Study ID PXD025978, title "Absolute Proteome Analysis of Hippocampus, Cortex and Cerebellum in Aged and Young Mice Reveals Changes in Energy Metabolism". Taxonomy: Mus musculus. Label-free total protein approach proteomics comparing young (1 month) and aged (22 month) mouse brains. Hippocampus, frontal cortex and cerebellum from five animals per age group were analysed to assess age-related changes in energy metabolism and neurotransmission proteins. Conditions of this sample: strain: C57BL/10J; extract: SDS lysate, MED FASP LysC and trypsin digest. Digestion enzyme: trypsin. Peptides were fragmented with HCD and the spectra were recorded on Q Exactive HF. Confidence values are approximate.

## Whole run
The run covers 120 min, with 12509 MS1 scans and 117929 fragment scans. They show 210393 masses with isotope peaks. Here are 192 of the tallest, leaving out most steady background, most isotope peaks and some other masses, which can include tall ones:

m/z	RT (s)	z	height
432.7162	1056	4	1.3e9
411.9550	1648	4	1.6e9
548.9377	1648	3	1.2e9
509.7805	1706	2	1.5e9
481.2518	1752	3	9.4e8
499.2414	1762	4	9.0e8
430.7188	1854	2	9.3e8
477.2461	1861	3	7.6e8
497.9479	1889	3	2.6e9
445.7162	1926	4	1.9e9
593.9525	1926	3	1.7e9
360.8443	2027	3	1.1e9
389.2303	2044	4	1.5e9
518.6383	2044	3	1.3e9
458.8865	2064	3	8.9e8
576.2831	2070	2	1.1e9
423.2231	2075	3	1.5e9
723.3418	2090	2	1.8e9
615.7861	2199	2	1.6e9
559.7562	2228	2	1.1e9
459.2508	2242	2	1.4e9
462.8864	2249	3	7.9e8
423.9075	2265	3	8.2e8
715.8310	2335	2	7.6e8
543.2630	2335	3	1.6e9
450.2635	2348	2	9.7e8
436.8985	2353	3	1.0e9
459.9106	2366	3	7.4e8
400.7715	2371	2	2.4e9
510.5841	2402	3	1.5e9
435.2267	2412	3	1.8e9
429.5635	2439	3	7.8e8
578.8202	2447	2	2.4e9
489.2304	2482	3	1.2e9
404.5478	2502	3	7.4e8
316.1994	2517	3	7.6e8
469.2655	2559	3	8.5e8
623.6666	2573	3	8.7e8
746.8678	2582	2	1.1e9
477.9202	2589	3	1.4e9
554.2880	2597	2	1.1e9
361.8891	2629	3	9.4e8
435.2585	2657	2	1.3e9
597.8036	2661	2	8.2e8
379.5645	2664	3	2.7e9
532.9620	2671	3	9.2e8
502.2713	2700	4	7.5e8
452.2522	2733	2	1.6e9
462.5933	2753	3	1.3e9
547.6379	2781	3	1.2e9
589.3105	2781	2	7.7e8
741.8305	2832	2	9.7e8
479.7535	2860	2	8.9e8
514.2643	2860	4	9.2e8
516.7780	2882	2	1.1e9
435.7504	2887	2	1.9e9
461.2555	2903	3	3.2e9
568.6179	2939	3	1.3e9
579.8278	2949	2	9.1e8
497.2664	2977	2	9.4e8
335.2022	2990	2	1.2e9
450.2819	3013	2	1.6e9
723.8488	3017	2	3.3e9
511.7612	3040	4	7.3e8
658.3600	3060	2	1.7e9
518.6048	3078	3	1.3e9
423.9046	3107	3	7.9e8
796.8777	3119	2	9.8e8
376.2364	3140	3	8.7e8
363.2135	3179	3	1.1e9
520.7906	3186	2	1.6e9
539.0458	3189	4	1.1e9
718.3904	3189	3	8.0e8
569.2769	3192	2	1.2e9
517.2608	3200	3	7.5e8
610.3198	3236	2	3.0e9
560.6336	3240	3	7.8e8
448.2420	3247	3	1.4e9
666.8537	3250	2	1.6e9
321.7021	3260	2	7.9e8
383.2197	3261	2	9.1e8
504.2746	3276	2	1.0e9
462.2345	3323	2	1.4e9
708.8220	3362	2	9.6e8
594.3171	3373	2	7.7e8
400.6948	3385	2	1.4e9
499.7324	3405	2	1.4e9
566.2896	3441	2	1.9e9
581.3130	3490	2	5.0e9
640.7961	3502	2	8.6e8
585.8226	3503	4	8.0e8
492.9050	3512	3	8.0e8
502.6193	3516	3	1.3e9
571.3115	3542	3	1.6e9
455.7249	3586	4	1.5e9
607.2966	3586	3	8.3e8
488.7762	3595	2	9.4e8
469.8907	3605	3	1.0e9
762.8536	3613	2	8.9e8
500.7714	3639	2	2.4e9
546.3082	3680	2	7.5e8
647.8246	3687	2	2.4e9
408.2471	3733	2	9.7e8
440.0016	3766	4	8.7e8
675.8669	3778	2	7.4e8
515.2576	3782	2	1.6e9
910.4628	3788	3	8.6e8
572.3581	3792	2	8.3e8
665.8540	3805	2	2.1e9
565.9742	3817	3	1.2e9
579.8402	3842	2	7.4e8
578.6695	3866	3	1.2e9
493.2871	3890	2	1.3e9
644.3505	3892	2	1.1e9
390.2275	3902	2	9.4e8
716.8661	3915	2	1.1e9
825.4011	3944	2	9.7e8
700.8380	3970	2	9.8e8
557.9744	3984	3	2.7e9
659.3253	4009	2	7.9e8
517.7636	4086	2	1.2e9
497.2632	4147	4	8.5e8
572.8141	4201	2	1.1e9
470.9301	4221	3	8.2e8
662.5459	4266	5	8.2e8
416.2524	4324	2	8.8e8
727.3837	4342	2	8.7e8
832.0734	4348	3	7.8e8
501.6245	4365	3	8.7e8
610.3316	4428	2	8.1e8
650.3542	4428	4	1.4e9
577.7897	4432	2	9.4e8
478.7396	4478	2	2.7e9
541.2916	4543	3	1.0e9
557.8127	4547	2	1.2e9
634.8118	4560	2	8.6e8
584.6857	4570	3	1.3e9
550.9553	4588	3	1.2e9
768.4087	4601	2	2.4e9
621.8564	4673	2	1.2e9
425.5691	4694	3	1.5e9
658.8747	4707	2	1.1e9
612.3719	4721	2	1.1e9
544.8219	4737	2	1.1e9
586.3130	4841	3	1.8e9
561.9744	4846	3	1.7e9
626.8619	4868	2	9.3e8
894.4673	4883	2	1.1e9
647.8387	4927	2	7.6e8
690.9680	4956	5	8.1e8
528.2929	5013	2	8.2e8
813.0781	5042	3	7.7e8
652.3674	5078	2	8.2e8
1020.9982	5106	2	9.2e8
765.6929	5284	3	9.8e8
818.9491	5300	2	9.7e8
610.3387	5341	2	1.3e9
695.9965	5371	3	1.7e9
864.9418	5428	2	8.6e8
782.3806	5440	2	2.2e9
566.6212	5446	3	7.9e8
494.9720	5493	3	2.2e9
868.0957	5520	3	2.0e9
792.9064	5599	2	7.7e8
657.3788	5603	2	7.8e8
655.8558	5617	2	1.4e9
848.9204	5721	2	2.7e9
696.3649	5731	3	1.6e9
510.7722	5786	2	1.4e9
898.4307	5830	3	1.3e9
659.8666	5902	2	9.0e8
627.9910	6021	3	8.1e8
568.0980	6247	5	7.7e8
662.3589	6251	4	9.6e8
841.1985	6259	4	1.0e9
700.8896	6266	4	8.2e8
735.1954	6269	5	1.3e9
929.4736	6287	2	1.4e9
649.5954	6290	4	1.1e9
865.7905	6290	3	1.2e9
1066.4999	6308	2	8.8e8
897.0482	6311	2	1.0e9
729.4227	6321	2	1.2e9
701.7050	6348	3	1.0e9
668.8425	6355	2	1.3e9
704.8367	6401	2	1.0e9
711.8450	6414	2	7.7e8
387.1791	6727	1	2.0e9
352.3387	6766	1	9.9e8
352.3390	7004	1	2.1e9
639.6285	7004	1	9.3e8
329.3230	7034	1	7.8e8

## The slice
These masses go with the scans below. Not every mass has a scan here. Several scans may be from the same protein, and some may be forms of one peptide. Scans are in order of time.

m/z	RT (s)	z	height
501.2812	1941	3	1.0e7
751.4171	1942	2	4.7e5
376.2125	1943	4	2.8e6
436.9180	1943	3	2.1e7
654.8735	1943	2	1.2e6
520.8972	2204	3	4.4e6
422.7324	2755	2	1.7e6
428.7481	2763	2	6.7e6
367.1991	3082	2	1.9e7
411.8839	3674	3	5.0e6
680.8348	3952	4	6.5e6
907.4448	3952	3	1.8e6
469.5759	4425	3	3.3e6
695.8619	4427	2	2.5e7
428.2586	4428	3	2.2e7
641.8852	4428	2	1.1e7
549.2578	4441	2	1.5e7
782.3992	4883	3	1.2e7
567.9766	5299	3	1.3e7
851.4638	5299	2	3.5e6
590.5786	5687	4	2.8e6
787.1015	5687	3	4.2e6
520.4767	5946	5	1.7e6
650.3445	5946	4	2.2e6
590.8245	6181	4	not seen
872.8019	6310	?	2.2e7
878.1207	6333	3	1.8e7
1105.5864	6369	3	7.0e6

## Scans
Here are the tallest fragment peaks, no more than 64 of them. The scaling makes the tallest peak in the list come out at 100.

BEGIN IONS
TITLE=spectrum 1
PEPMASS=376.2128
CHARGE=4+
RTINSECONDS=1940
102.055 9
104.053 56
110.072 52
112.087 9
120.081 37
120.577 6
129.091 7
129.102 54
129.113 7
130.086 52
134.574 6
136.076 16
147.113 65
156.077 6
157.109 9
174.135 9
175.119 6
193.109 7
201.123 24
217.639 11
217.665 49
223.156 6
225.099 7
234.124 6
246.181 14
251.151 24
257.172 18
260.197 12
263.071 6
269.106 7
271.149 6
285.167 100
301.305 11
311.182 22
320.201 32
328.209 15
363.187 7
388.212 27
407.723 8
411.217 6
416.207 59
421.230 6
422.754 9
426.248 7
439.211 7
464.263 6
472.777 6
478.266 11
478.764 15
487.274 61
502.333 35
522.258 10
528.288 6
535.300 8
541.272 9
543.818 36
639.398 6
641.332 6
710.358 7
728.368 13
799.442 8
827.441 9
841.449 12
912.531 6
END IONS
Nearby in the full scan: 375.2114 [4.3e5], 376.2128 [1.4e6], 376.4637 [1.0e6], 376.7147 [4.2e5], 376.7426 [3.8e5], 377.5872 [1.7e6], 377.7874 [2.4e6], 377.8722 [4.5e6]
Assigned peaks: 102.055: imm E, 104.053: imm M, 112.087: imm R-NH3, 129.102: y1-H2O, 129.113: a1, 130.086: y1-NH3, 134.574: b2-NH3++, 147.113: y1, 246.181: y2, 257.172: a2, 285.167: b2, 388.212: a3, 407.723: b6++, 416.207: b3, 422.754: y7++, 464.263: b7++, 478.266: y8-H2O++, 478.764: y8-NH3++, 487.274: y8++, 528.288: b8++, 535.300: y9-NH3++, 543.818: y9++
Best match: RQMLERIQNSVK
Confidence: confident
From: Cysteine--tRNA ligase, cytoplasmic (Cars1, Q9ER72)

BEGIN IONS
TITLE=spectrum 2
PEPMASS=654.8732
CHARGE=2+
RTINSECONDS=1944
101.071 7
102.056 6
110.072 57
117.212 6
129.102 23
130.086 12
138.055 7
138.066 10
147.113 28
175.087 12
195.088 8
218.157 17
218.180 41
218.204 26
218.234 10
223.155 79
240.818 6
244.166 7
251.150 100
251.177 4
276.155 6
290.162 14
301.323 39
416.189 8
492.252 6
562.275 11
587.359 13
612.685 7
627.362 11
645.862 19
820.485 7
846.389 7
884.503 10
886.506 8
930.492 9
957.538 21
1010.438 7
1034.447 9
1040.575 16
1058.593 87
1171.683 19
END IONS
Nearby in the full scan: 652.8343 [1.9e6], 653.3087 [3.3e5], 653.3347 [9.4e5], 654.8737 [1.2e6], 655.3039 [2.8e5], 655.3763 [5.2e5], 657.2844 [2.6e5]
Assigned peaks: 110.072: imm H, 129.102: y1-H2O, 130.086: y1-NH3, 147.113: y1, 223.155: a2, 251.150: b2, 587.359: y5, 645.862: precursor-H2O++, 886.506: y8, 957.538: y9, 1040.575: y10-H2O, 1058.593: y10, 1171.683: y11
Best match: HLTAALDRGNLK
Confidence: confident
From: Tetratricopeptide repeat protein 7B (Ttc7b, E9Q6P5)

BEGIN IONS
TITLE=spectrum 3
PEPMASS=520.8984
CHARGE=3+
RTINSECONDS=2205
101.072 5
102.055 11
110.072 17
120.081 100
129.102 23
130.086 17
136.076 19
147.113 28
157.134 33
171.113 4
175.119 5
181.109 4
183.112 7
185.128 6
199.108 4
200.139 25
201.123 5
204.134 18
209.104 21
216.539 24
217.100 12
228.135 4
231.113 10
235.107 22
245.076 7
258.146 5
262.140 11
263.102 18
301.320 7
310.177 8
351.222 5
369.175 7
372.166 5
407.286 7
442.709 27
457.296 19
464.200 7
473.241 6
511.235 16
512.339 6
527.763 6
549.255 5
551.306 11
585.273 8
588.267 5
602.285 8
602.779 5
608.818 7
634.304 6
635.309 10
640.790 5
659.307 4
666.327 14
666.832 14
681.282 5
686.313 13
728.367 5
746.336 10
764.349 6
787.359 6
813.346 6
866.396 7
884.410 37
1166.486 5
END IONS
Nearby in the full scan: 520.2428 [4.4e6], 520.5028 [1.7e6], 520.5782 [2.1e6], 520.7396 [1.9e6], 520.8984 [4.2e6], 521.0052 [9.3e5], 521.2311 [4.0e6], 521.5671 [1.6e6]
Assigned peaks: 102.055: imm E, 110.072: imm H, 120.081: imm F, 129.102: y1-H2O, 130.086: y1-NH3, 147.113: y1, 171.113: internal GL, 199.108: internal PT, 204.134: y2, 209.104: y4-NH3++, 235.107: a2, 245.076: internal DE, 263.102: b2, 442.709: y8++, 527.763: y10++, 549.255: y5, 585.273: y11++, 640.790: y12-H2O++, 681.282: internal PTHDTE, 686.313: y6, 787.359: y7, 866.396: y8-H2O, 884.410: y8
Best match: FDEN[+0.9840]GLPTHDTEGK
Confidence: confident
From: Cysteine--tRNA ligase, cytoplasmic (Cars1, Q9ER72)

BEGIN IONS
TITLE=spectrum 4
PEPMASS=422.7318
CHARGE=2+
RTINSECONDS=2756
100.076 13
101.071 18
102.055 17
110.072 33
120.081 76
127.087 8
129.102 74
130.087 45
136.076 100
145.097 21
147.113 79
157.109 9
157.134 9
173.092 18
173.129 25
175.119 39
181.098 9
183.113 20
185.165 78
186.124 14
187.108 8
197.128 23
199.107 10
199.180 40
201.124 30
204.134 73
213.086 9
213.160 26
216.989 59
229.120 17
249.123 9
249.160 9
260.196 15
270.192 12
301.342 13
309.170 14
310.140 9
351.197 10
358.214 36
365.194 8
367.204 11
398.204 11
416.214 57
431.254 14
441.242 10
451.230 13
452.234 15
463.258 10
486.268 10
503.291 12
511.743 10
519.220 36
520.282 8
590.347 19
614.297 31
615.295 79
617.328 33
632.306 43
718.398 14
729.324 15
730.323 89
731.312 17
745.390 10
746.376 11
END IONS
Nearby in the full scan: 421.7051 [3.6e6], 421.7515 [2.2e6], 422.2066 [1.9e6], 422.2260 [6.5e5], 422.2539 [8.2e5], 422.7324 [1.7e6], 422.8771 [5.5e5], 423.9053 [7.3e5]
Assigned peaks: 129.102: y1-H2O, 130.087: y1-NH3, 147.113: y1, 185.165: a2, 186.124: y2-H2O, 187.108: y2-NH3, 204.134: y2, 213.160: b2, 398.204: y4-H2O, 416.214: y4, 519.220: y5, 614.297: y6-H2O, 632.306: y6, 745.390: y7
Best match: VLICPDGK
Confidence: confident
From: Isocitrate dehydrogenase [NADP] cytoplasmic (Idh1, O88844)

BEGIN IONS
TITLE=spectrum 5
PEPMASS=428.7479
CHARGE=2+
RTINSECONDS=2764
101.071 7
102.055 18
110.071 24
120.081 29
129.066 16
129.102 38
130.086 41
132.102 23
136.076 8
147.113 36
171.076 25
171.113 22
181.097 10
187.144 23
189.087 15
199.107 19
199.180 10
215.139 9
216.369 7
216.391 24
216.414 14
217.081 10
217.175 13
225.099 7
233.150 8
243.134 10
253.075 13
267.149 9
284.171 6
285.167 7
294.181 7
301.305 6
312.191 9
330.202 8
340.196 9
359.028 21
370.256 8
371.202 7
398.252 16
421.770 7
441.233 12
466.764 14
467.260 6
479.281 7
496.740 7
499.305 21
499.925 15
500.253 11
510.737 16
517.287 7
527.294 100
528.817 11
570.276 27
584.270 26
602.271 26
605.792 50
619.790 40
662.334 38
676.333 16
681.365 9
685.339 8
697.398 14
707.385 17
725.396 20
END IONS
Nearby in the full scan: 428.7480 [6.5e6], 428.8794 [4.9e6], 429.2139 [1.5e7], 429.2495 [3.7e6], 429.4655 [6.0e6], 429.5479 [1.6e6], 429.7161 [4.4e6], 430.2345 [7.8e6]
Assigned peaks: 101.071: imm Q, 102.055: imm E, 132.102: y1, 215.139: y2-H2O, 233.150: y2, 285.167: b2, 312.191: y3-H2O, 330.202: y3, 370.256: a3, 398.252: b3, 441.233: y4-H2O, 527.294: b4, 697.398: a6, 707.385: b6-H2O, 725.396: b6
Best match: RQLEPTL
Confidence: confident
From: Charged multivesicular body protein 7 (Chmp7, Q8R1T1)

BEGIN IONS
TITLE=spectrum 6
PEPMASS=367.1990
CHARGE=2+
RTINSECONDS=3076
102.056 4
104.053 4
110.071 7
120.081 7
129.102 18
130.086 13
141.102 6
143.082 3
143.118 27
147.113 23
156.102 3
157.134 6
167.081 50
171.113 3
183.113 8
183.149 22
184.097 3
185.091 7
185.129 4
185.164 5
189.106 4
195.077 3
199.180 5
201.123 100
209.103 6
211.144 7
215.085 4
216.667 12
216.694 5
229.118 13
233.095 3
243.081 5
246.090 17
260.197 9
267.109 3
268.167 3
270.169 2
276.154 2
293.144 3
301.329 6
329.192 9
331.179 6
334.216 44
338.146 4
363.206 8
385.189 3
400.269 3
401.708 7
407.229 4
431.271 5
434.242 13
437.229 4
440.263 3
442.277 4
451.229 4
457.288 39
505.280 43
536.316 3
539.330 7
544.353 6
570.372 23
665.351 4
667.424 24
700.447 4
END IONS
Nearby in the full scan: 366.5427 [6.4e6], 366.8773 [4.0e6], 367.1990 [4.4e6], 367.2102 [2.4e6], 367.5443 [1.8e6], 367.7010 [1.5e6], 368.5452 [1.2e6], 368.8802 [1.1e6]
Assigned peaks: 129.102: y1-H2O, 130.086: y1-NH3, 147.113: y1, 201.123: a2, 229.118: b2, 246.090: internal AAC, 260.197: y2, 363.206: y3, 434.242: y4, 505.280: y5
Best match: DLAACIK
Confidence: confident
From: Isocitrate dehydrogenase [NADP] cytoplasmic (Idh1, O88844)
Further peaks fit a co-eluting peptide: EMGIPLGPRK/3 at m/z 366.54, with 400.269: y3, 457.288: y4, 570.372: y5, 667.424: y6

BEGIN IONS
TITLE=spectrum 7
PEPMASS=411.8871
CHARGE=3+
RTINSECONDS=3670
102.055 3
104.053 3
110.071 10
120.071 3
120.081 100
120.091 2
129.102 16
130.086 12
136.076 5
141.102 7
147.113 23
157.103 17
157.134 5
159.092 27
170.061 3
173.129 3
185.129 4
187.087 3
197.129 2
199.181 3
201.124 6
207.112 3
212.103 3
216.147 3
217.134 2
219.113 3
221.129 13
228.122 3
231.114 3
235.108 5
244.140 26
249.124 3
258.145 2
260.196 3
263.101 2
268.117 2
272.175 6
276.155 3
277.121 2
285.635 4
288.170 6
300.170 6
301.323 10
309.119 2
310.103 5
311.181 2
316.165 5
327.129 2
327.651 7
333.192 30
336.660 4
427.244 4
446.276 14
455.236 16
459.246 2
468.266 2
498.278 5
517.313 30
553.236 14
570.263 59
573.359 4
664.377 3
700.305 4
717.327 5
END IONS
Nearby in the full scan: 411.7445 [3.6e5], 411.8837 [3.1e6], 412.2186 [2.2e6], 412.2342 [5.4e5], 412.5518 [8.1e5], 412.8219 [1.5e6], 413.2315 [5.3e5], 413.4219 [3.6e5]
Assigned peaks: 120.081: imm F, 129.102: y1-H2O, 130.086: y1-NH3, 147.113: y1, 157.134: internal AL-CO, 159.092: imm W, 185.129: internal AL, 212.103: internal PN, 216.147: a2, 219.113: internal FA, 228.122: b4++, 235.108: internal DF-CO, 244.140: b2, 263.101: internal DF, 272.175: internal LW-CO, 277.121: b5-NH3++, 285.635: b5++, 300.170: internal LW, 316.165: y2-NH3, 327.129: internal PND, 333.192: y2, 427.244: a4, 446.276: y3, 455.236: b4, 517.313: y4, 553.236: b5-NH3, 570.263: b5, 664.377: y5, 700.305: b6-NH3, 717.327: b6
Best match: RSPNDFALWK
Confidence: probable
From: Cysteine--tRNA ligase, cytoplasmic (Cars1, Q9ER72)

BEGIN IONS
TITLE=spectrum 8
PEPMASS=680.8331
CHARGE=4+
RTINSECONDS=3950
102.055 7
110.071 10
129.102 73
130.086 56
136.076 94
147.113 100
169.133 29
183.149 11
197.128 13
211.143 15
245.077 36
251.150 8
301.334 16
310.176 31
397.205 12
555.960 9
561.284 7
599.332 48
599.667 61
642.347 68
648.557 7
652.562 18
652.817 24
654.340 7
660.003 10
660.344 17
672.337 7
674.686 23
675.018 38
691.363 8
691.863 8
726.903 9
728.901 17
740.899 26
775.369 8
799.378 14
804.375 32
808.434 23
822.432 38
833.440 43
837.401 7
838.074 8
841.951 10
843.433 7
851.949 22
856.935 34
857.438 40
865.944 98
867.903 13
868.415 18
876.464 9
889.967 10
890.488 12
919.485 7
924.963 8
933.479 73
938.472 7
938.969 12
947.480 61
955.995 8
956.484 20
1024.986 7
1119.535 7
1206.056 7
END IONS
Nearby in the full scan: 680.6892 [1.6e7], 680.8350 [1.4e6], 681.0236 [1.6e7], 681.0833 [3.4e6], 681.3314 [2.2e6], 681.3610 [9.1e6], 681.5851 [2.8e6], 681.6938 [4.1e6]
Assigned peaks: 102.055: imm E, 110.071: imm H, 129.102: y1-H2O, 130.086: y1-NH3, 136.076: imm Y, 147.113: y1, 183.149: a2, 211.143: b2, 652.562: y23++++, 652.817: y23++++ M+1, 654.340: b7-H2O, 775.369: y20+++, 799.378: y13++, 804.375: y21+++, 837.401: y22+++, 867.903: y14++, 1024.986: y17++, 1206.056: y21++
Best match: LPVSSSTSNLHVDREQDVITCYEK
Confidence: probable
From: Tetratricopeptide repeat protein 7B (Ttc7b, E9Q6P5)

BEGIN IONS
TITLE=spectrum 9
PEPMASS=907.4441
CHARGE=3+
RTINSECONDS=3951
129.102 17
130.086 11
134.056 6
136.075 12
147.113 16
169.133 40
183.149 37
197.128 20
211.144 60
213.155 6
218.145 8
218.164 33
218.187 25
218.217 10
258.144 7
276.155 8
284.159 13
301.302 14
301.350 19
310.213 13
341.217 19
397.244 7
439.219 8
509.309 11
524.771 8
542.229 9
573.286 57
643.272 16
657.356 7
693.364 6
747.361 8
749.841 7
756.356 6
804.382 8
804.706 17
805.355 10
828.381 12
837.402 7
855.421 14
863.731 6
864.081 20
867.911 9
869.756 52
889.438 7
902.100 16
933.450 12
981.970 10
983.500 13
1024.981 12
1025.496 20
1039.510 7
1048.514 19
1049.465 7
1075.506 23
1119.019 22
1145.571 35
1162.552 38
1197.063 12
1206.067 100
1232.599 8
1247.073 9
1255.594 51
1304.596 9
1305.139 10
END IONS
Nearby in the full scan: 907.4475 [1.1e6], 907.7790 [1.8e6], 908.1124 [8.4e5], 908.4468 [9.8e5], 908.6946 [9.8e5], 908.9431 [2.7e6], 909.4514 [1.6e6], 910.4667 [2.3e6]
Same neutral mass as scan 8, in a different charge state and at about the same time. Shared peaks include scan 8's b2, y1, y14++, y17++ and y21++.
Assigned peaks: 129.102: y1-H2O, 130.086: y1-NH3, 136.075: imm Y, 147.113: y1, 169.133: internal PV-CO, 183.149: a2, 197.128: internal PV, 211.144: b2, 258.144: y2-H2O, 276.155: y2, 284.159: internal PVS, 310.213: b3, 397.244: b4, 439.219: y3, 542.229: y4, 643.272: y5, 749.841: y12++, 756.356: y6, 837.402: y7-H2O, 855.421: y7, 867.911: y14++, 933.450: b17++, 1024.981: y17++, 1039.510: b19++, 1075.506: y18++, 1119.019: y19++, 1162.552: y20++, 1197.063: y21-H2O++, 1206.067: y21++, 1247.073: y22-NH3++, 1255.594: y22++
Best match: LPVSSSTSNLHVDREQDVITCYEK
Confidence: confident
From: Tetratricopeptide repeat protein 7B (Ttc7b, E9Q6P5)

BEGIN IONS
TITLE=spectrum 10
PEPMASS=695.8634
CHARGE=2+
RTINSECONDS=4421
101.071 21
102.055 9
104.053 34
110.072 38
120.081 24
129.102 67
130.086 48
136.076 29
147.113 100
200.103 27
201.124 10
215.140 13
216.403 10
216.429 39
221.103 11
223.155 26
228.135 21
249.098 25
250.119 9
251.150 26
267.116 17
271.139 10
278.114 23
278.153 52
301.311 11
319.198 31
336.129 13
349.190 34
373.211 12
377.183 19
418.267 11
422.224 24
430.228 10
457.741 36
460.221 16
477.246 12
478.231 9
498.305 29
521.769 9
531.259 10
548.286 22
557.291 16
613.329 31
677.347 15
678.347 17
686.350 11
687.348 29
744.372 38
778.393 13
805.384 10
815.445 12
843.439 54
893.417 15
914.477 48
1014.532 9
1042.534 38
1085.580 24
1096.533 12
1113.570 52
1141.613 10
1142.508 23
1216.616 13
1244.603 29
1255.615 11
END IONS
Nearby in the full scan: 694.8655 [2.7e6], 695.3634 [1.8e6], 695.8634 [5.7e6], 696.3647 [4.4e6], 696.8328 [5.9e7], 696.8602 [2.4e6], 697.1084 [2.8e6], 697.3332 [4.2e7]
Assigned peaks: 101.071: imm Q, 104.053: imm M, 129.102: y1-H2O, 130.086: y1-NH3, 147.113: y1, 200.103: internal AQ, 271.139: internal AQA, 278.153: y2, 349.190: y3, 422.224: b7++, 457.741: b8++, 460.221: y4-NH3, 477.246: y4, 498.305: b4, 521.769: b9++, 531.259: y5-NH3, 548.286: y5, 557.291: b10++, 613.329: b5, 687.348: precursor-NH3++, 744.372: b6, 778.393: y7, 815.445: a7, 843.439: b7, 893.417: y8, 914.477: b8, 1042.534: b9, 1085.580: a10, 1113.570: b10, 1216.616: y11-H2O, 1244.603: b11
Best match: RLIDDMVAQAMK
Confidence: confident
From: Isocitrate dehydrogenase [NADP] cytoplasmic (Idh1, O88844)

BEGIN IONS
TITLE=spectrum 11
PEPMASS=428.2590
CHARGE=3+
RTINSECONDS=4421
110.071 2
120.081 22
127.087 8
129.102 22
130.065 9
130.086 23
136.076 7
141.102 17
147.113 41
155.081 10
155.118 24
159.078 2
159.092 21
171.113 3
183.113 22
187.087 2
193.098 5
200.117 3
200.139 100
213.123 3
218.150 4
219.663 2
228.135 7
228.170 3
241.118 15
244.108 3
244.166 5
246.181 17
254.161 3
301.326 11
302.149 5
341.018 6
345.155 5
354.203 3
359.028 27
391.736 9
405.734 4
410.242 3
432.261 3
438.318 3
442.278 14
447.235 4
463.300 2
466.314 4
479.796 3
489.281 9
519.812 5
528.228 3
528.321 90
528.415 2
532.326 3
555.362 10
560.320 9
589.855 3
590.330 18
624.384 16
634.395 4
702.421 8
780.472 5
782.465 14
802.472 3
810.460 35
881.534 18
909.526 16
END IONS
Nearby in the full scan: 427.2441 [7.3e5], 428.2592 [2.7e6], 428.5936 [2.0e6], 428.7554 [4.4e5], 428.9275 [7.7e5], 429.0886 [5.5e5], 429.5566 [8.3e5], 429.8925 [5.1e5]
Assigned peaks: 129.102: y1-H2O, 130.086: y1-NH3, 147.113: y1, 159.078: internal TG, 159.092: imm W, 200.139: a2, 228.135: b2, 228.170: y2-H2O, 244.108: internal GW, 246.181: y2, 254.161: internal PR, 345.155: internal TGW, 432.261: y3, 466.314: internal PRLV, 479.796: y8++, 489.281: y4, 519.812: y9-NH3++, 528.321: y9++, 560.320: b10-NH3++, 590.330: y5, 624.384: internal PRLVTG
Best match: NIPRLVTGWVK
Confidence: confident
From: Isocitrate dehydrogenase [NADP] cytoplasmic (Idh1, O88844)

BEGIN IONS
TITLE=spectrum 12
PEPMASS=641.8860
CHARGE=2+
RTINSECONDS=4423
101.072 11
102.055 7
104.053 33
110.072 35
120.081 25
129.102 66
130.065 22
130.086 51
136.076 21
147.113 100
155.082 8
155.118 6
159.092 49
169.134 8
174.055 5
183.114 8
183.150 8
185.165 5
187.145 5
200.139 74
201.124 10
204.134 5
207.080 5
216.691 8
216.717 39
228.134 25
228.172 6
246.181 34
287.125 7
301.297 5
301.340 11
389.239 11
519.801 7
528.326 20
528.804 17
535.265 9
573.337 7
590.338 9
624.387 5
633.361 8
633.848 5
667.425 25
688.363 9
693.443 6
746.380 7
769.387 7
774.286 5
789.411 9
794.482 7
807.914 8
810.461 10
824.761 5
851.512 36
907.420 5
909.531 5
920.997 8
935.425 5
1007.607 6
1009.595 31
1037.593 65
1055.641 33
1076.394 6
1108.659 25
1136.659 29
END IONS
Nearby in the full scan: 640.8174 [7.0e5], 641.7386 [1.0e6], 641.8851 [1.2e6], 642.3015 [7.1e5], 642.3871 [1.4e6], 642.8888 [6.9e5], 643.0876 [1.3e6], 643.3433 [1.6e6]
Same neutral mass as scan 11, in a different charge state and at about the same time. Recurring here: scan 11's b2, y1, y2, y5 and y9++.
Assigned peaks: 129.102: y1-H2O, 130.086: y1-NH3, 147.113: y1, 159.092: imm W, 183.114: internal VT-H2O, 200.139: a2, 201.124: internal VT, 228.134: b2, 228.172: y2-H2O, 246.181: y2, 389.239: b7-NH3++, 528.326: y9++, 590.338: y5, 624.387: internal PRLVTG, 693.443: b6, 794.482: b7, 851.512: b8, 1009.595: a9, 1037.593: b9, 1055.641: y9, 1108.659: a10, 1136.659: b10
Best match: NIPRLVTGWVK
Confidence: confident
From: Isocitrate dehydrogenase [NADP] cytoplasmic (Idh1, O88844)

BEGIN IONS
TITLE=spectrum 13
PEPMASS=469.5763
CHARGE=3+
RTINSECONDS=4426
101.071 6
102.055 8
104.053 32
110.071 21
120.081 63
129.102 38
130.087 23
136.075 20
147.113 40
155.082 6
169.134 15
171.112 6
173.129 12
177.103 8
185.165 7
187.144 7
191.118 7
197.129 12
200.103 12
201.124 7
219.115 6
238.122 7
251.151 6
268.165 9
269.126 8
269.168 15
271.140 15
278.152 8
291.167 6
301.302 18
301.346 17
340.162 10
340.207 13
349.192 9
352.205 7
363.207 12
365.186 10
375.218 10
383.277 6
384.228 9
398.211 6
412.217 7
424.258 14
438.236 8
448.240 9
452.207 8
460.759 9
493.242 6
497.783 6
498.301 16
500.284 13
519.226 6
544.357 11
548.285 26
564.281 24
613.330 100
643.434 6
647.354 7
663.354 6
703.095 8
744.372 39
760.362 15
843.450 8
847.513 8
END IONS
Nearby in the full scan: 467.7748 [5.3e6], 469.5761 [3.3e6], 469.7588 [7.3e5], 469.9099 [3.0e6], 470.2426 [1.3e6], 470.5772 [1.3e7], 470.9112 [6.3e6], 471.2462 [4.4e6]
Against scan 10, the neutral mass is about 15.99 Da heavier. Shared peaks include that scan's b4, b5, b6 and y1. Shifted by that mass: that scan's y3 to 365.186, y4 to 493.242, y5 to 564.281.
Assigned peaks: 101.071: imm Q, 104.053: imm M, 129.102: y1-H2O, 130.087: y1-NH3, 147.113: y1, 271.140: internal AQA, 365.186: y3, 383.277: b3, 448.240: precursor-CH4SO+++, 493.242: y4, 498.301: b4, 500.284: y5-CH4SO, 548.285: b10-H2O++, 564.281: y5, 613.330: b5, 663.354: y6, 744.372: b6
Best match: RLIDDMVAQAM[+15.9949]K
Confidence: probable
Also possible: RLIDDM[+15.9949]VAQAMK - unlikely
From: Isocitrate dehydrogenase [NADP] cytoplasmic (Idh1, O88844)

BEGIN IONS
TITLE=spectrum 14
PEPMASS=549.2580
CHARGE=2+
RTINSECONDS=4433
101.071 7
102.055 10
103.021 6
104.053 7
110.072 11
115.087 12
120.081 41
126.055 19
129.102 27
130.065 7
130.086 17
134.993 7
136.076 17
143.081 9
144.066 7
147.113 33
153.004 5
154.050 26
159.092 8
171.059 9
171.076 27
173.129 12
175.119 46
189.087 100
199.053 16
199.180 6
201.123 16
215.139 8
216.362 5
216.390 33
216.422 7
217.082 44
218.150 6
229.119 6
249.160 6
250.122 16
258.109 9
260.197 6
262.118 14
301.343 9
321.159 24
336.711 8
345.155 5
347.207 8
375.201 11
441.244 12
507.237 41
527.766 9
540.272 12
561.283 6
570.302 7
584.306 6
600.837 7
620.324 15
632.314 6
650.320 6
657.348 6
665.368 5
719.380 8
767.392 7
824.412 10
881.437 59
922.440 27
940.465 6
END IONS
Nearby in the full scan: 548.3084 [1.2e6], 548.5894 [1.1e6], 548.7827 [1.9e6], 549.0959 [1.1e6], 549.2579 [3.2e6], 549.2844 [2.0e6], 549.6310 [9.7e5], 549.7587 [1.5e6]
Assigned peaks: 102.055: imm E, 120.081: imm F, 129.102: y1-H2O, 130.086: y1-NH3, 147.113: y1, 159.092: imm W, 189.087: a2, 217.082: b2, 250.122: y2, 262.118: internal GGF, 321.159: y3, 375.201: internal GGFI, 507.237: y4, 620.324: y5, 767.392: y6, 824.412: y7, 881.437: y8
Best match: SEGGFIWACK
Confidence: confident
From: Isocitrate dehydrogenase [NADP] cytoplasmic (Idh1, O88844)

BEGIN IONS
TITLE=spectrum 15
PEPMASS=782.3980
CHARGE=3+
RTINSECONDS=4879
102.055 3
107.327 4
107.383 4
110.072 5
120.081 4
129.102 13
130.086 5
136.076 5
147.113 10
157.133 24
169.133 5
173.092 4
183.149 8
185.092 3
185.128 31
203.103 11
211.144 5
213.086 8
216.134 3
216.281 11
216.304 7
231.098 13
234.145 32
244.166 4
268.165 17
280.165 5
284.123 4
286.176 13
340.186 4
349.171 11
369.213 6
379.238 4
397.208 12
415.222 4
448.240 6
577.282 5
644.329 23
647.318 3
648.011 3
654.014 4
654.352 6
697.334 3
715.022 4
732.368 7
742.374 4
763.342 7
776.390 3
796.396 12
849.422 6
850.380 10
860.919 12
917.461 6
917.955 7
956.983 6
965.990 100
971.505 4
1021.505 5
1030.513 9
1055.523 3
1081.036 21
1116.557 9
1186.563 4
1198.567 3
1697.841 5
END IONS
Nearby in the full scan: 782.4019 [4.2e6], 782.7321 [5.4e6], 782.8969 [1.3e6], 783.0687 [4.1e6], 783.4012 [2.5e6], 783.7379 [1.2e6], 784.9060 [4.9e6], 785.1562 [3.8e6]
Assigned peaks: 102.055: imm E, 129.102: y1-H2O, 130.086: y1-NH3, 147.113: y1, 157.133: a2, 173.092: internal AT, 183.149: internal PL-CO, 185.128: b2, 203.103: internal TE-CO, 211.144: internal PL, 213.086: internal TE-H2O, 216.134: y2-H2O, 231.098: internal TE, 234.145: y2, 268.165: b3-H2O, 286.176: b3, 340.186: internal EPL, 349.171: y3, 397.208: b4-H2O, 415.222: b4, 448.240: y4, 577.282: y5, 647.318: y12++, 732.368: y14++, 763.342: y7, 776.390: precursor-H2O+++, 796.396: y15++, 850.380: y8, 860.919: y16++, 917.461: y17++, 917.955: y17++ M+1, 956.983: y18-H2O++, 965.990: y18++, 1021.505: y19-H2O++, 1030.513: y19++, 1081.036: y20++, 1116.557: y21++
Best match: LATEPLEQAVRSSLSGEEVDSK
Confidence: confident
From: Cysteine--tRNA ligase, cytoplasmic (Cars1, Q9ER72)

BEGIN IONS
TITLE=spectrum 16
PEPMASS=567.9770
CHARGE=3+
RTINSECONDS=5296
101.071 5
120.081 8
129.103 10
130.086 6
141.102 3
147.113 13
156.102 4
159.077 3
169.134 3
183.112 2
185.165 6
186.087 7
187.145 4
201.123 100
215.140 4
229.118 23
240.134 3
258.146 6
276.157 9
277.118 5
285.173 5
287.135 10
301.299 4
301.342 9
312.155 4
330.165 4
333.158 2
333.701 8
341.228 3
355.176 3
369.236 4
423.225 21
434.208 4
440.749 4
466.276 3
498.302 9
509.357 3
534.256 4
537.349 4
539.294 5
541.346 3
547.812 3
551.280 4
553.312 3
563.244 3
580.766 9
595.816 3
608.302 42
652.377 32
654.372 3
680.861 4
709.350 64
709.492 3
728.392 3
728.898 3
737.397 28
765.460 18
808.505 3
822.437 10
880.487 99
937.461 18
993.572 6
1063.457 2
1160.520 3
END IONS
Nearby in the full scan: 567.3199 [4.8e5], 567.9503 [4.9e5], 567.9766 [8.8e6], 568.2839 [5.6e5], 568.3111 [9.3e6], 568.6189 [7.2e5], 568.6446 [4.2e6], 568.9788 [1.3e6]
Assigned peaks: 101.071: imm Q, 120.081: imm F, 129.103: y1-H2O, 130.086: y1-NH3, 147.113: y1, 159.077: internal TG, 186.087: internal GQ, 187.145: internal IT-CO, 201.123: a2, 215.140: internal IT, 229.118: b2, 258.146: y2-H2O, 276.157: y2, 277.118: internal FE, 285.173: b5++, 287.135: internal TGQ, 312.155: internal PVD, 330.165: internal DIT, 333.158: internal GQF, 333.701: b6++, 341.228: internal LRA, 355.176: y6++, 423.225: y3, 440.749: b8++, 498.302: b4, 534.256: y4-NH3, 539.294: b10-NH3++, 547.812: b10++, 551.280: y4, 608.302: y5, 680.861: y12++, 709.350: y6, 728.392: y13-H2O++, 728.898: y13-NH3++, 737.397: y13++, 765.460: b7, 822.437: y7, 880.487: b8, 937.461: y8, 993.572: b9
Best match: DILRAPVDITGQFEK
Confidence: confident
From: Cysteine--tRNA ligase, cytoplasmic (Cars1, Q9ER72)

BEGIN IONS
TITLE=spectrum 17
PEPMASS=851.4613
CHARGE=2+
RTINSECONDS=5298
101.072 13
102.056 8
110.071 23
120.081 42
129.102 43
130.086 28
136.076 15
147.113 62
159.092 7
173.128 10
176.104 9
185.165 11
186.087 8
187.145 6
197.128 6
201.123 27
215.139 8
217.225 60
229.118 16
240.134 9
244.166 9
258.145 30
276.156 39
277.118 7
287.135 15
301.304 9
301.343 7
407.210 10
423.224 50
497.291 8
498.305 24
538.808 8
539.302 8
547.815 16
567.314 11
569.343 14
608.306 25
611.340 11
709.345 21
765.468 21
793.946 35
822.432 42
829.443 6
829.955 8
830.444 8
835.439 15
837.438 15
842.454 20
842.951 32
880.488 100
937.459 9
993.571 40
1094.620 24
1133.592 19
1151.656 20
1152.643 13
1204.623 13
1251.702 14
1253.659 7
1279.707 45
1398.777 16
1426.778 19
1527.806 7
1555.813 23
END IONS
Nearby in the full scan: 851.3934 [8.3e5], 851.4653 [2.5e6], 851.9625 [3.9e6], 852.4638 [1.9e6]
Same neutral mass as scan 16, at another charge and at about the same time. Recurring here: that scan's b10++, y1, y2, y3, y5, y6, y7 and y8.
Assigned peaks: 101.072: imm Q, 102.056: imm E, 120.081: imm F, 129.102: y1-H2O, 130.086: y1-NH3, 147.113: y1, 186.087: internal GQ, 187.145: internal IT-CO, 197.128: internal PV, 201.123: a2, 215.139: internal IT, 229.118: b2, 258.145: y2-H2O, 276.156: y2, 277.118: internal FE, 287.135: internal TGQ, 423.224: y3, 497.291: b9++, 498.305: b4, 538.808: b10-H2O++, 539.302: b10-NH3++, 547.815: b10++, 567.314: b11-H2O++, 569.343: b5, 608.306: y5, 709.345: y6, 765.468: b7, 793.946: y14++, 822.432: y7, 842.454: precursor-H2O++, 842.951: precursor-NH3++, 880.488: b8, 937.459: y8, 993.571: b9, 1094.620: b10, 1133.592: y10, 1151.656: b11, 1204.623: y11, 1251.702: a12, 1279.707: b12, 1398.777: a13, 1426.778: b13, 1555.813: b14
Best match: DILRAPVDITGQFEK
Confidence: confident
From: Cysteine--tRNA ligase, cytoplasmic (Cars1, Q9ER72)

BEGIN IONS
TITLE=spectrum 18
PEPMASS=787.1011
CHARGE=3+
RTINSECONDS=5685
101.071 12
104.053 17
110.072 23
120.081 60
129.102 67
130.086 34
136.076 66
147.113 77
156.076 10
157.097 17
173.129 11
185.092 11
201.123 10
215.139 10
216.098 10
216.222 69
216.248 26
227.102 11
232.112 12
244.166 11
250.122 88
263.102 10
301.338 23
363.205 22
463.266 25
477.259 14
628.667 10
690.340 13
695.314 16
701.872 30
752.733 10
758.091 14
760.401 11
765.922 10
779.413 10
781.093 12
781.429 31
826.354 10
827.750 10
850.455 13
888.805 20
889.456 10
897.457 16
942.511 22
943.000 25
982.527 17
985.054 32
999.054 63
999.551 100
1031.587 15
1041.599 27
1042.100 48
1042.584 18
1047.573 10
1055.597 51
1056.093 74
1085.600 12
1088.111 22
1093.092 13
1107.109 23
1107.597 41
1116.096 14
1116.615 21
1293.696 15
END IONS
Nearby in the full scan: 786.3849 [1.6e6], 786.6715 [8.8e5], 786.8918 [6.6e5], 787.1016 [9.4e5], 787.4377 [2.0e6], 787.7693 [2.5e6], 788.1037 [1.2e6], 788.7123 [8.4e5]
Assigned peaks: 120.081: imm F, 129.102: y1-H2O, 130.086: y1-NH3, 147.113: y1, 157.097: a2, 185.092: b2, 216.098: internal GGT, 232.112: y2-H2O, 250.122: y2, 363.205: y3, 477.259: b9++, 758.091: y21+++, 781.093: precursor-H2O+++, 781.429: precursor-NH3+++, 942.511: b18++, 999.054: b19++, 999.551: b19++ M+1, 1055.597: b20++, 1056.093: b20++ M+1, 1088.111: y20++, 1107.109: b21++, 1293.696: y12
Best match: SPNGTIRNILGGTVFREAIICK
Confidence: probable
From: Isocitrate dehydrogenase [NADP] cytoplasmic (Idh1, O88844)

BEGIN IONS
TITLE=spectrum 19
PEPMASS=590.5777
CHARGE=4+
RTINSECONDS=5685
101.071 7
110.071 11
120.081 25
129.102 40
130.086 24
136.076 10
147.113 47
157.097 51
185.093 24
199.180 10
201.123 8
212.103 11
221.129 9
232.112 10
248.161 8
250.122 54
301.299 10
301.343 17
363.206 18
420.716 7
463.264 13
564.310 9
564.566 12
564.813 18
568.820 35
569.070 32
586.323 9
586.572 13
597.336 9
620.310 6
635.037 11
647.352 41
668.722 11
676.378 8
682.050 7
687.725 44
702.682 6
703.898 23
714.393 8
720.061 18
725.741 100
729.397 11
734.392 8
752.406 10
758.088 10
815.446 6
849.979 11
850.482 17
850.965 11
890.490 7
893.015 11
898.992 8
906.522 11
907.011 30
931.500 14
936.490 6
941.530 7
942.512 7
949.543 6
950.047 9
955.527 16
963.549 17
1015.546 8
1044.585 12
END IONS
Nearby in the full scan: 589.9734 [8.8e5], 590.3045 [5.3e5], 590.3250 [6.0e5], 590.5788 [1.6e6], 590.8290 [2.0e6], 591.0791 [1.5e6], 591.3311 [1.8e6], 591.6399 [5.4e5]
Same neutral mass as scan 18, in a different charge state and at about the same time. Recurring here: that scan's b2, b18++, y1, y2, y3 and y21+++.
Assigned peaks: 120.081: imm F, 129.102: y1-H2O, 130.086: y1-NH3, 147.113: y1, 157.097: a2, 185.093: b2, 201.123: internal TV, 212.103: internal PN, 232.112: y2-H2O, 250.122: y2, 363.206: y3, 420.716: b8++, 568.820: y21++++, 569.070: y21++++ M+1, 586.323: precursor-NH3++++, 586.572: precursor-NH3++++ M+1, 597.336: y16+++, 635.037: y17+++, 647.352: y12++, 668.722: y18+++, 676.378: y6, 687.725: y19+++, 703.898: y13++, 725.741: y20+++, 758.088: y21+++, 815.446: y7-NH3, 936.490: b9-NH3, 942.512: b18++
Best match: SPNGTIRNILGGTVFREAIICK
Confidence: confident
From: Isocitrate dehydrogenase [NADP] cytoplasmic (Idh1, O88844)

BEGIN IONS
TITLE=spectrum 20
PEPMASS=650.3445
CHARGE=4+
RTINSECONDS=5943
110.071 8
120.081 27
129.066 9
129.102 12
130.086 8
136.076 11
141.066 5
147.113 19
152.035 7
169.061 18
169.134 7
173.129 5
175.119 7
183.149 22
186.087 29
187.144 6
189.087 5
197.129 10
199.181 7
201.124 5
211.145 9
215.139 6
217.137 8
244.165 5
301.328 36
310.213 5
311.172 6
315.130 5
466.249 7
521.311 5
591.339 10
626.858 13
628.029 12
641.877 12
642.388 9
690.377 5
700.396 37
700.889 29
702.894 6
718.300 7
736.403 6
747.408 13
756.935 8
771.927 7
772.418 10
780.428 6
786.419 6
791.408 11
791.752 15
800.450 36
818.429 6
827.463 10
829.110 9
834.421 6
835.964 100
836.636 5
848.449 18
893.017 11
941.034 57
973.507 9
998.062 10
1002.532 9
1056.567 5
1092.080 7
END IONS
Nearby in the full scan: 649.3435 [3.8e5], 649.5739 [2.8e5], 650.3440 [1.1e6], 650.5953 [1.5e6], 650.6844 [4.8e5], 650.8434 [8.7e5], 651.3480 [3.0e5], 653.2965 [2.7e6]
Assigned peaks: 110.071: imm H, 120.081: imm F, 129.102: y1-H2O, 130.086: y1-NH3, 147.113: y1, 169.061: b2-NH3, 183.149: internal PI-CO, 186.087: b2, 189.087: internal TS, 201.124: y2-NH3, 211.145: internal PI, 315.130: b3, 591.339: y10++, 626.858: y11++, 700.396: y12++, 718.300: b7, 756.935: y13++, 800.450: y14++, 827.463: y15-NH3++, 835.964: y15++, 941.034: y17++, 998.062: y18++, 1092.080: y20++
Best match: GQETSTNPIASIFAWSRGLAHRAK
Confidence: confident
From: Isocitrate dehydrogenase [NADP] cytoplasmic (Idh1, O88844)

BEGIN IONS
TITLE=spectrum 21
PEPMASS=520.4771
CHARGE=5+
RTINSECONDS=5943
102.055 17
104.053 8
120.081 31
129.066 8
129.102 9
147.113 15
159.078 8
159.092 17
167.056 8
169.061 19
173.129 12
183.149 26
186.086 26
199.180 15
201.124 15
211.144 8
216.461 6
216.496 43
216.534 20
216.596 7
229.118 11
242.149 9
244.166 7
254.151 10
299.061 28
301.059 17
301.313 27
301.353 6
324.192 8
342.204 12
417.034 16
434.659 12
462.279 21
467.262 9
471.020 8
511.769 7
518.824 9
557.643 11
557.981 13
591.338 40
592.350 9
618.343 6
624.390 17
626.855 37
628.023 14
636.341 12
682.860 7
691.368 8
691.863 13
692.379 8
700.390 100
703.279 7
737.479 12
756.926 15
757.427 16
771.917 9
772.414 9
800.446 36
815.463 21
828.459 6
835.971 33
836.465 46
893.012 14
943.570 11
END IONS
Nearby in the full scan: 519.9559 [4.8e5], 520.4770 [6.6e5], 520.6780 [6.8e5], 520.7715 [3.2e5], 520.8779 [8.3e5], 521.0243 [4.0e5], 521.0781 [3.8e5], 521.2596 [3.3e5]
Same neutral mass as scan 20, at another charge and at about the same time. Shared peaks include scan 20's b2, y1, y10++, y11++, y12++, y13++, y14++ and y15++.
Assigned peaks: 102.055: imm E, 120.081: imm F, 129.102: y1-H2O, 147.113: y1, 159.092: imm W, 169.061: b2-NH3, 186.086: b2, 201.124: y2-NH3, 242.149: internal GLA, 467.262: y12+++, 557.643: y15+++, 557.981: y15+++ M+1, 591.338: y10++, 618.343: y11-NH3++, 626.855: y11++, 691.863: y12-NH3++, 700.390: y12++, 756.926: y13++, 757.427: y13++ M+1, 800.446: y14++, 835.971: y15++
Best match: GQETSTNPIASIFAWSRGLAHRAK
Confidence: probable
From: Isocitrate dehydrogenase [NADP] cytoplasmic (Idh1, O88844)

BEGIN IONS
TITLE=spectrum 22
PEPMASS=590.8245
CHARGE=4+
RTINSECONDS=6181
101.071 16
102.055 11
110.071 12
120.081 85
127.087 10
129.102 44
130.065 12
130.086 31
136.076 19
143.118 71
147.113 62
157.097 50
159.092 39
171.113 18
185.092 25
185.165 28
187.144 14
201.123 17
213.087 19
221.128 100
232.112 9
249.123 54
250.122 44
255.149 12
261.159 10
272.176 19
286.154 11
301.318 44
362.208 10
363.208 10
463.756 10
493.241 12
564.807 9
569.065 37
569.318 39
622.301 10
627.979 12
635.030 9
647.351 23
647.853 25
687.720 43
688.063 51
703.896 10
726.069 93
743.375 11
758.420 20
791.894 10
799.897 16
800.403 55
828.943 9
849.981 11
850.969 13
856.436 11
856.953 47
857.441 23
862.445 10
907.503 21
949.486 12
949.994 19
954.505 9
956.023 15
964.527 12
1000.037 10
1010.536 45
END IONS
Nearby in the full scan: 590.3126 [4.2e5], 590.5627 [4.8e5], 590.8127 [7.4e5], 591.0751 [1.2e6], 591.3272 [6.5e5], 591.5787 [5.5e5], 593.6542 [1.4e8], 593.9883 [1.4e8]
Against scan 19, this peptide measures about 0.99 Da heavier. Recurring here: scan 19's b2, y1, y2, y3, y12++, y13++, y17+++ and y19+++. Shifted by that mass, divided by the ion's charge: that scan's y20+++ to 726.069, y21+++ to 758.420, y21++++ to 569.065.
Assigned peaks: 102.055: imm E, 120.081: imm F, 129.102: y1-H2O, 130.086: y1-NH3, 147.113: y1, 157.097: a2, 185.092: b2, 232.112: y2-H2O, 250.122: y2, 363.208: y3, 569.065: y21++++, 569.318: y21++++ M+1, 635.030: y17+++, 647.351: y12++, 647.853: y12++ M+1, 687.720: y19+++, 703.896: y13++, 726.069: y20+++, 758.420: y21+++, 954.505: b9
Best match: SPN[+0.9840]GTIRNILGGTVFREAIICK
Confidence: likely
Also possible: SPNGTIRN[+0.9840]ILGGTVFREAIICK - unlikely
From: Isocitrate dehydrogenase [NADP] cytoplasmic (Idh1, O88844), if the peptide is right

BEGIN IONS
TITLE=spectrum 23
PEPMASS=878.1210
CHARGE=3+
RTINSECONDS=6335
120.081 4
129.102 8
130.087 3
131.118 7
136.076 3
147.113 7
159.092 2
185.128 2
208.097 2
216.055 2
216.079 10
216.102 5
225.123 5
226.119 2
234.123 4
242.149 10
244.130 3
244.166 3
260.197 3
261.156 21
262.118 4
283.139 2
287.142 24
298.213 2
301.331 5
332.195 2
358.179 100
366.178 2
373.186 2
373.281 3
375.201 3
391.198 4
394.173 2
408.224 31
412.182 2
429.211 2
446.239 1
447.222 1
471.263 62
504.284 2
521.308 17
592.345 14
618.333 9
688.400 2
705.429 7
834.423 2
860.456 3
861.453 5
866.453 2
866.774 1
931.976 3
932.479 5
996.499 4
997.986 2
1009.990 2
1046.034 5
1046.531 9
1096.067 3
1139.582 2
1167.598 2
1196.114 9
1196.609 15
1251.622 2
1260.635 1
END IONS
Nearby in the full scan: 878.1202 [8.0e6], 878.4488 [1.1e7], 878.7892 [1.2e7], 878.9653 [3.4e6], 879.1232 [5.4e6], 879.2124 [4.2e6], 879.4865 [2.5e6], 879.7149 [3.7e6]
Assigned peaks: 129.102: y1-H2O, 130.087: y1-NH3, 147.113: y1, 159.092: imm W, 225.123: b2-NH3, 242.149: b2, 260.197: y2, 373.281: y3, 688.400: y5, 866.453: y14++, 931.976: y15++, 932.479: y15++ M+1, 996.499: y16++, 1046.034: y17++, 1046.531: y17++ M+1, 1167.598: y20++, 1196.114: y21++, 1196.609: y21++ M+1, 1251.622: y22-NH3++
Best match: IQGGSVVEMQGDEMTRIIWELIK
Confidence: probable
From: Isocitrate dehydrogenase [NADP] cytoplasmic (Idh1, O88844)

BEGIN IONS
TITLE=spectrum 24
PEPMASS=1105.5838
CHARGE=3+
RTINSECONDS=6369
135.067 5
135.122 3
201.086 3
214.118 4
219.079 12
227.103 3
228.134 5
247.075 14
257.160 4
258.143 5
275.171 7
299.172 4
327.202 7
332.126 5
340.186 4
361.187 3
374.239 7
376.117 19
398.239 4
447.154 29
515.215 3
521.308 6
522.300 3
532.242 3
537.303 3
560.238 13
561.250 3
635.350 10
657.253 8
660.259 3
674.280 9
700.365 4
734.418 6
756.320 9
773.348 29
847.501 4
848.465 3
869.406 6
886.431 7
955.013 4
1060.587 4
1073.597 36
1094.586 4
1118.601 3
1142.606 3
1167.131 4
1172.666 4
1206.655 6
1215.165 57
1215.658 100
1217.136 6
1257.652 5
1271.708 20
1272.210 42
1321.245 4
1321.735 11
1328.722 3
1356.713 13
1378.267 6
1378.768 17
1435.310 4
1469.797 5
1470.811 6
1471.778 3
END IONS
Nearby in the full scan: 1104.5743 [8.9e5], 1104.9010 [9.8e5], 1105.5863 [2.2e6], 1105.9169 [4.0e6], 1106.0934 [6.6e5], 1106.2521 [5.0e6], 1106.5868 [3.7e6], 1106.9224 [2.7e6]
Assigned peaks: 201.086: internal EA, 214.118: internal NV, 219.079: a2, 227.103: internal PE, 228.134: internal LN, 247.075: b2, 257.160: y2-H2O, 258.143: y2-NH3, 275.171: y2, 299.172: internal ALN, 327.202: internal LNV, 332.126: internal MEA, 340.186: internal PEI, 361.187: internal VNF, 374.239: y3, 376.117: b3, 398.239: internal ALNV, 447.154: b4, 521.308: y4, 532.242: a5, 537.303: y9++, 560.238: b5, 635.350: y5, 657.253: b6-NH3, 674.280: b6, 700.365: internal PEIVNF, 734.418: y6, 756.320: b7-NH3, 773.348: b7, 847.501: y7, 869.406: b8-NH3, 886.431: b8, 1060.587: y18++, 1073.597: y9, 1172.666: y10, 1215.165: y21++, 1215.658: y21++ M+1, 1271.708: y22++, 1272.210: y22++ M+1
Best match: DMEALNVLPPDVLTRVSEYVPEIVNFVQK
Confidence: confident
From: Cysteine--tRNA ligase, cytoplasmic (Cars1, Q9ER72)

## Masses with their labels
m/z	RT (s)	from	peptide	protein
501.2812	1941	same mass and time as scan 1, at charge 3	RQMLERIQNSVK	Cars1
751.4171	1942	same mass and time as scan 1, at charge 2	RQMLERIQNSVK	Cars1
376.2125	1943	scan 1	RQMLERIQNSVK	Cars1
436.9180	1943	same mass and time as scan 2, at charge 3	HLTAALDRGNLK	Ttc7b
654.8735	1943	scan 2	HLTAALDRGNLK	Ttc7b
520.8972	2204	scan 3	FDEN[+0.9840]GLPTHDTEGK	Cars1
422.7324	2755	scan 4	VLICPDGK	Idh1
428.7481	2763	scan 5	RQLEPTL	Chmp7
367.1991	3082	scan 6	DLAACIK	Idh1
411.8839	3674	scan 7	RSPNDFALWK	Cars1
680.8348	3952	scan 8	LPVSSSTSNLHVDREQDVITCYEK	Ttc7b
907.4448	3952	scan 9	LPVSSSTSNLHVDREQDVITCYEK	Ttc7b
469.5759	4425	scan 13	RLIDDMVAQAM[+15.9949]K (site uncertain)	Idh1
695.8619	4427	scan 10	RLIDDMVAQAMK	Idh1
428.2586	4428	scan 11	NIPRLVTGWVK	Idh1
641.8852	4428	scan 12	NIPRLVTGWVK	Idh1
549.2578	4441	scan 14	SEGGFIWACK	Idh1
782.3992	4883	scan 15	LATEPLEQAVRSSLSGEEVDSK	Cars1
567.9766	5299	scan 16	DILRAPVDITGQFEK	Cars1
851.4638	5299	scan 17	DILRAPVDITGQFEK	Cars1
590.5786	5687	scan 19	SPNGTIRNILGGTVFREAIICK	Idh1
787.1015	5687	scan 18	SPNGTIRNILGGTVFREAIICK	Idh1
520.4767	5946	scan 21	GQETSTNPIASIFAWSRGLAHRAK	Idh1
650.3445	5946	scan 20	GQETSTNPIASIFAWSRGLAHRAK	Idh1
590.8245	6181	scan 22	SPN[+0.9840]GTIRNILGGTVFREAIICK (uncertain)	Idh1, if the peptide is right
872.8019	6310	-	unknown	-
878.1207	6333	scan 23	IQGGSVVEMQGDEMTRIIWELIK	Idh1
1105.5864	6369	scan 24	DMEALNVLPPDVLTRVSEYVPEIVNFVQK	Cars1

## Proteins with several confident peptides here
- Scans 1, 3, 7, 15, 16, 17 and 24: 6 peptides of Cysteine--tRNA ligase, cytoplasmic (Cars1, Q9ER72). These scans cover residues 232-265, 309-337, 398-407, 551-565 and 784-797 of its 831 residues.
- Scans 2, 8 and 9: 2 peptides of Tetratricopeptide repeat protein 7B (Ttc7b, E9Q6P5). These scans cover residues 81-92 and 155-178 of its 843 residues.
- Scans 4, 6, 10, 11, 12, 13, 14, 18, 19, 20, 21 and 23: 8 peptides of Isocitrate dehydrogenase [NADP] cytoplasmic (Idh1, O88844). These scans cover residues 5-27, 94-126, 249-270, 294-301, 322-345 and 375-381 of its 414 residues. Scan 22 may belong here too.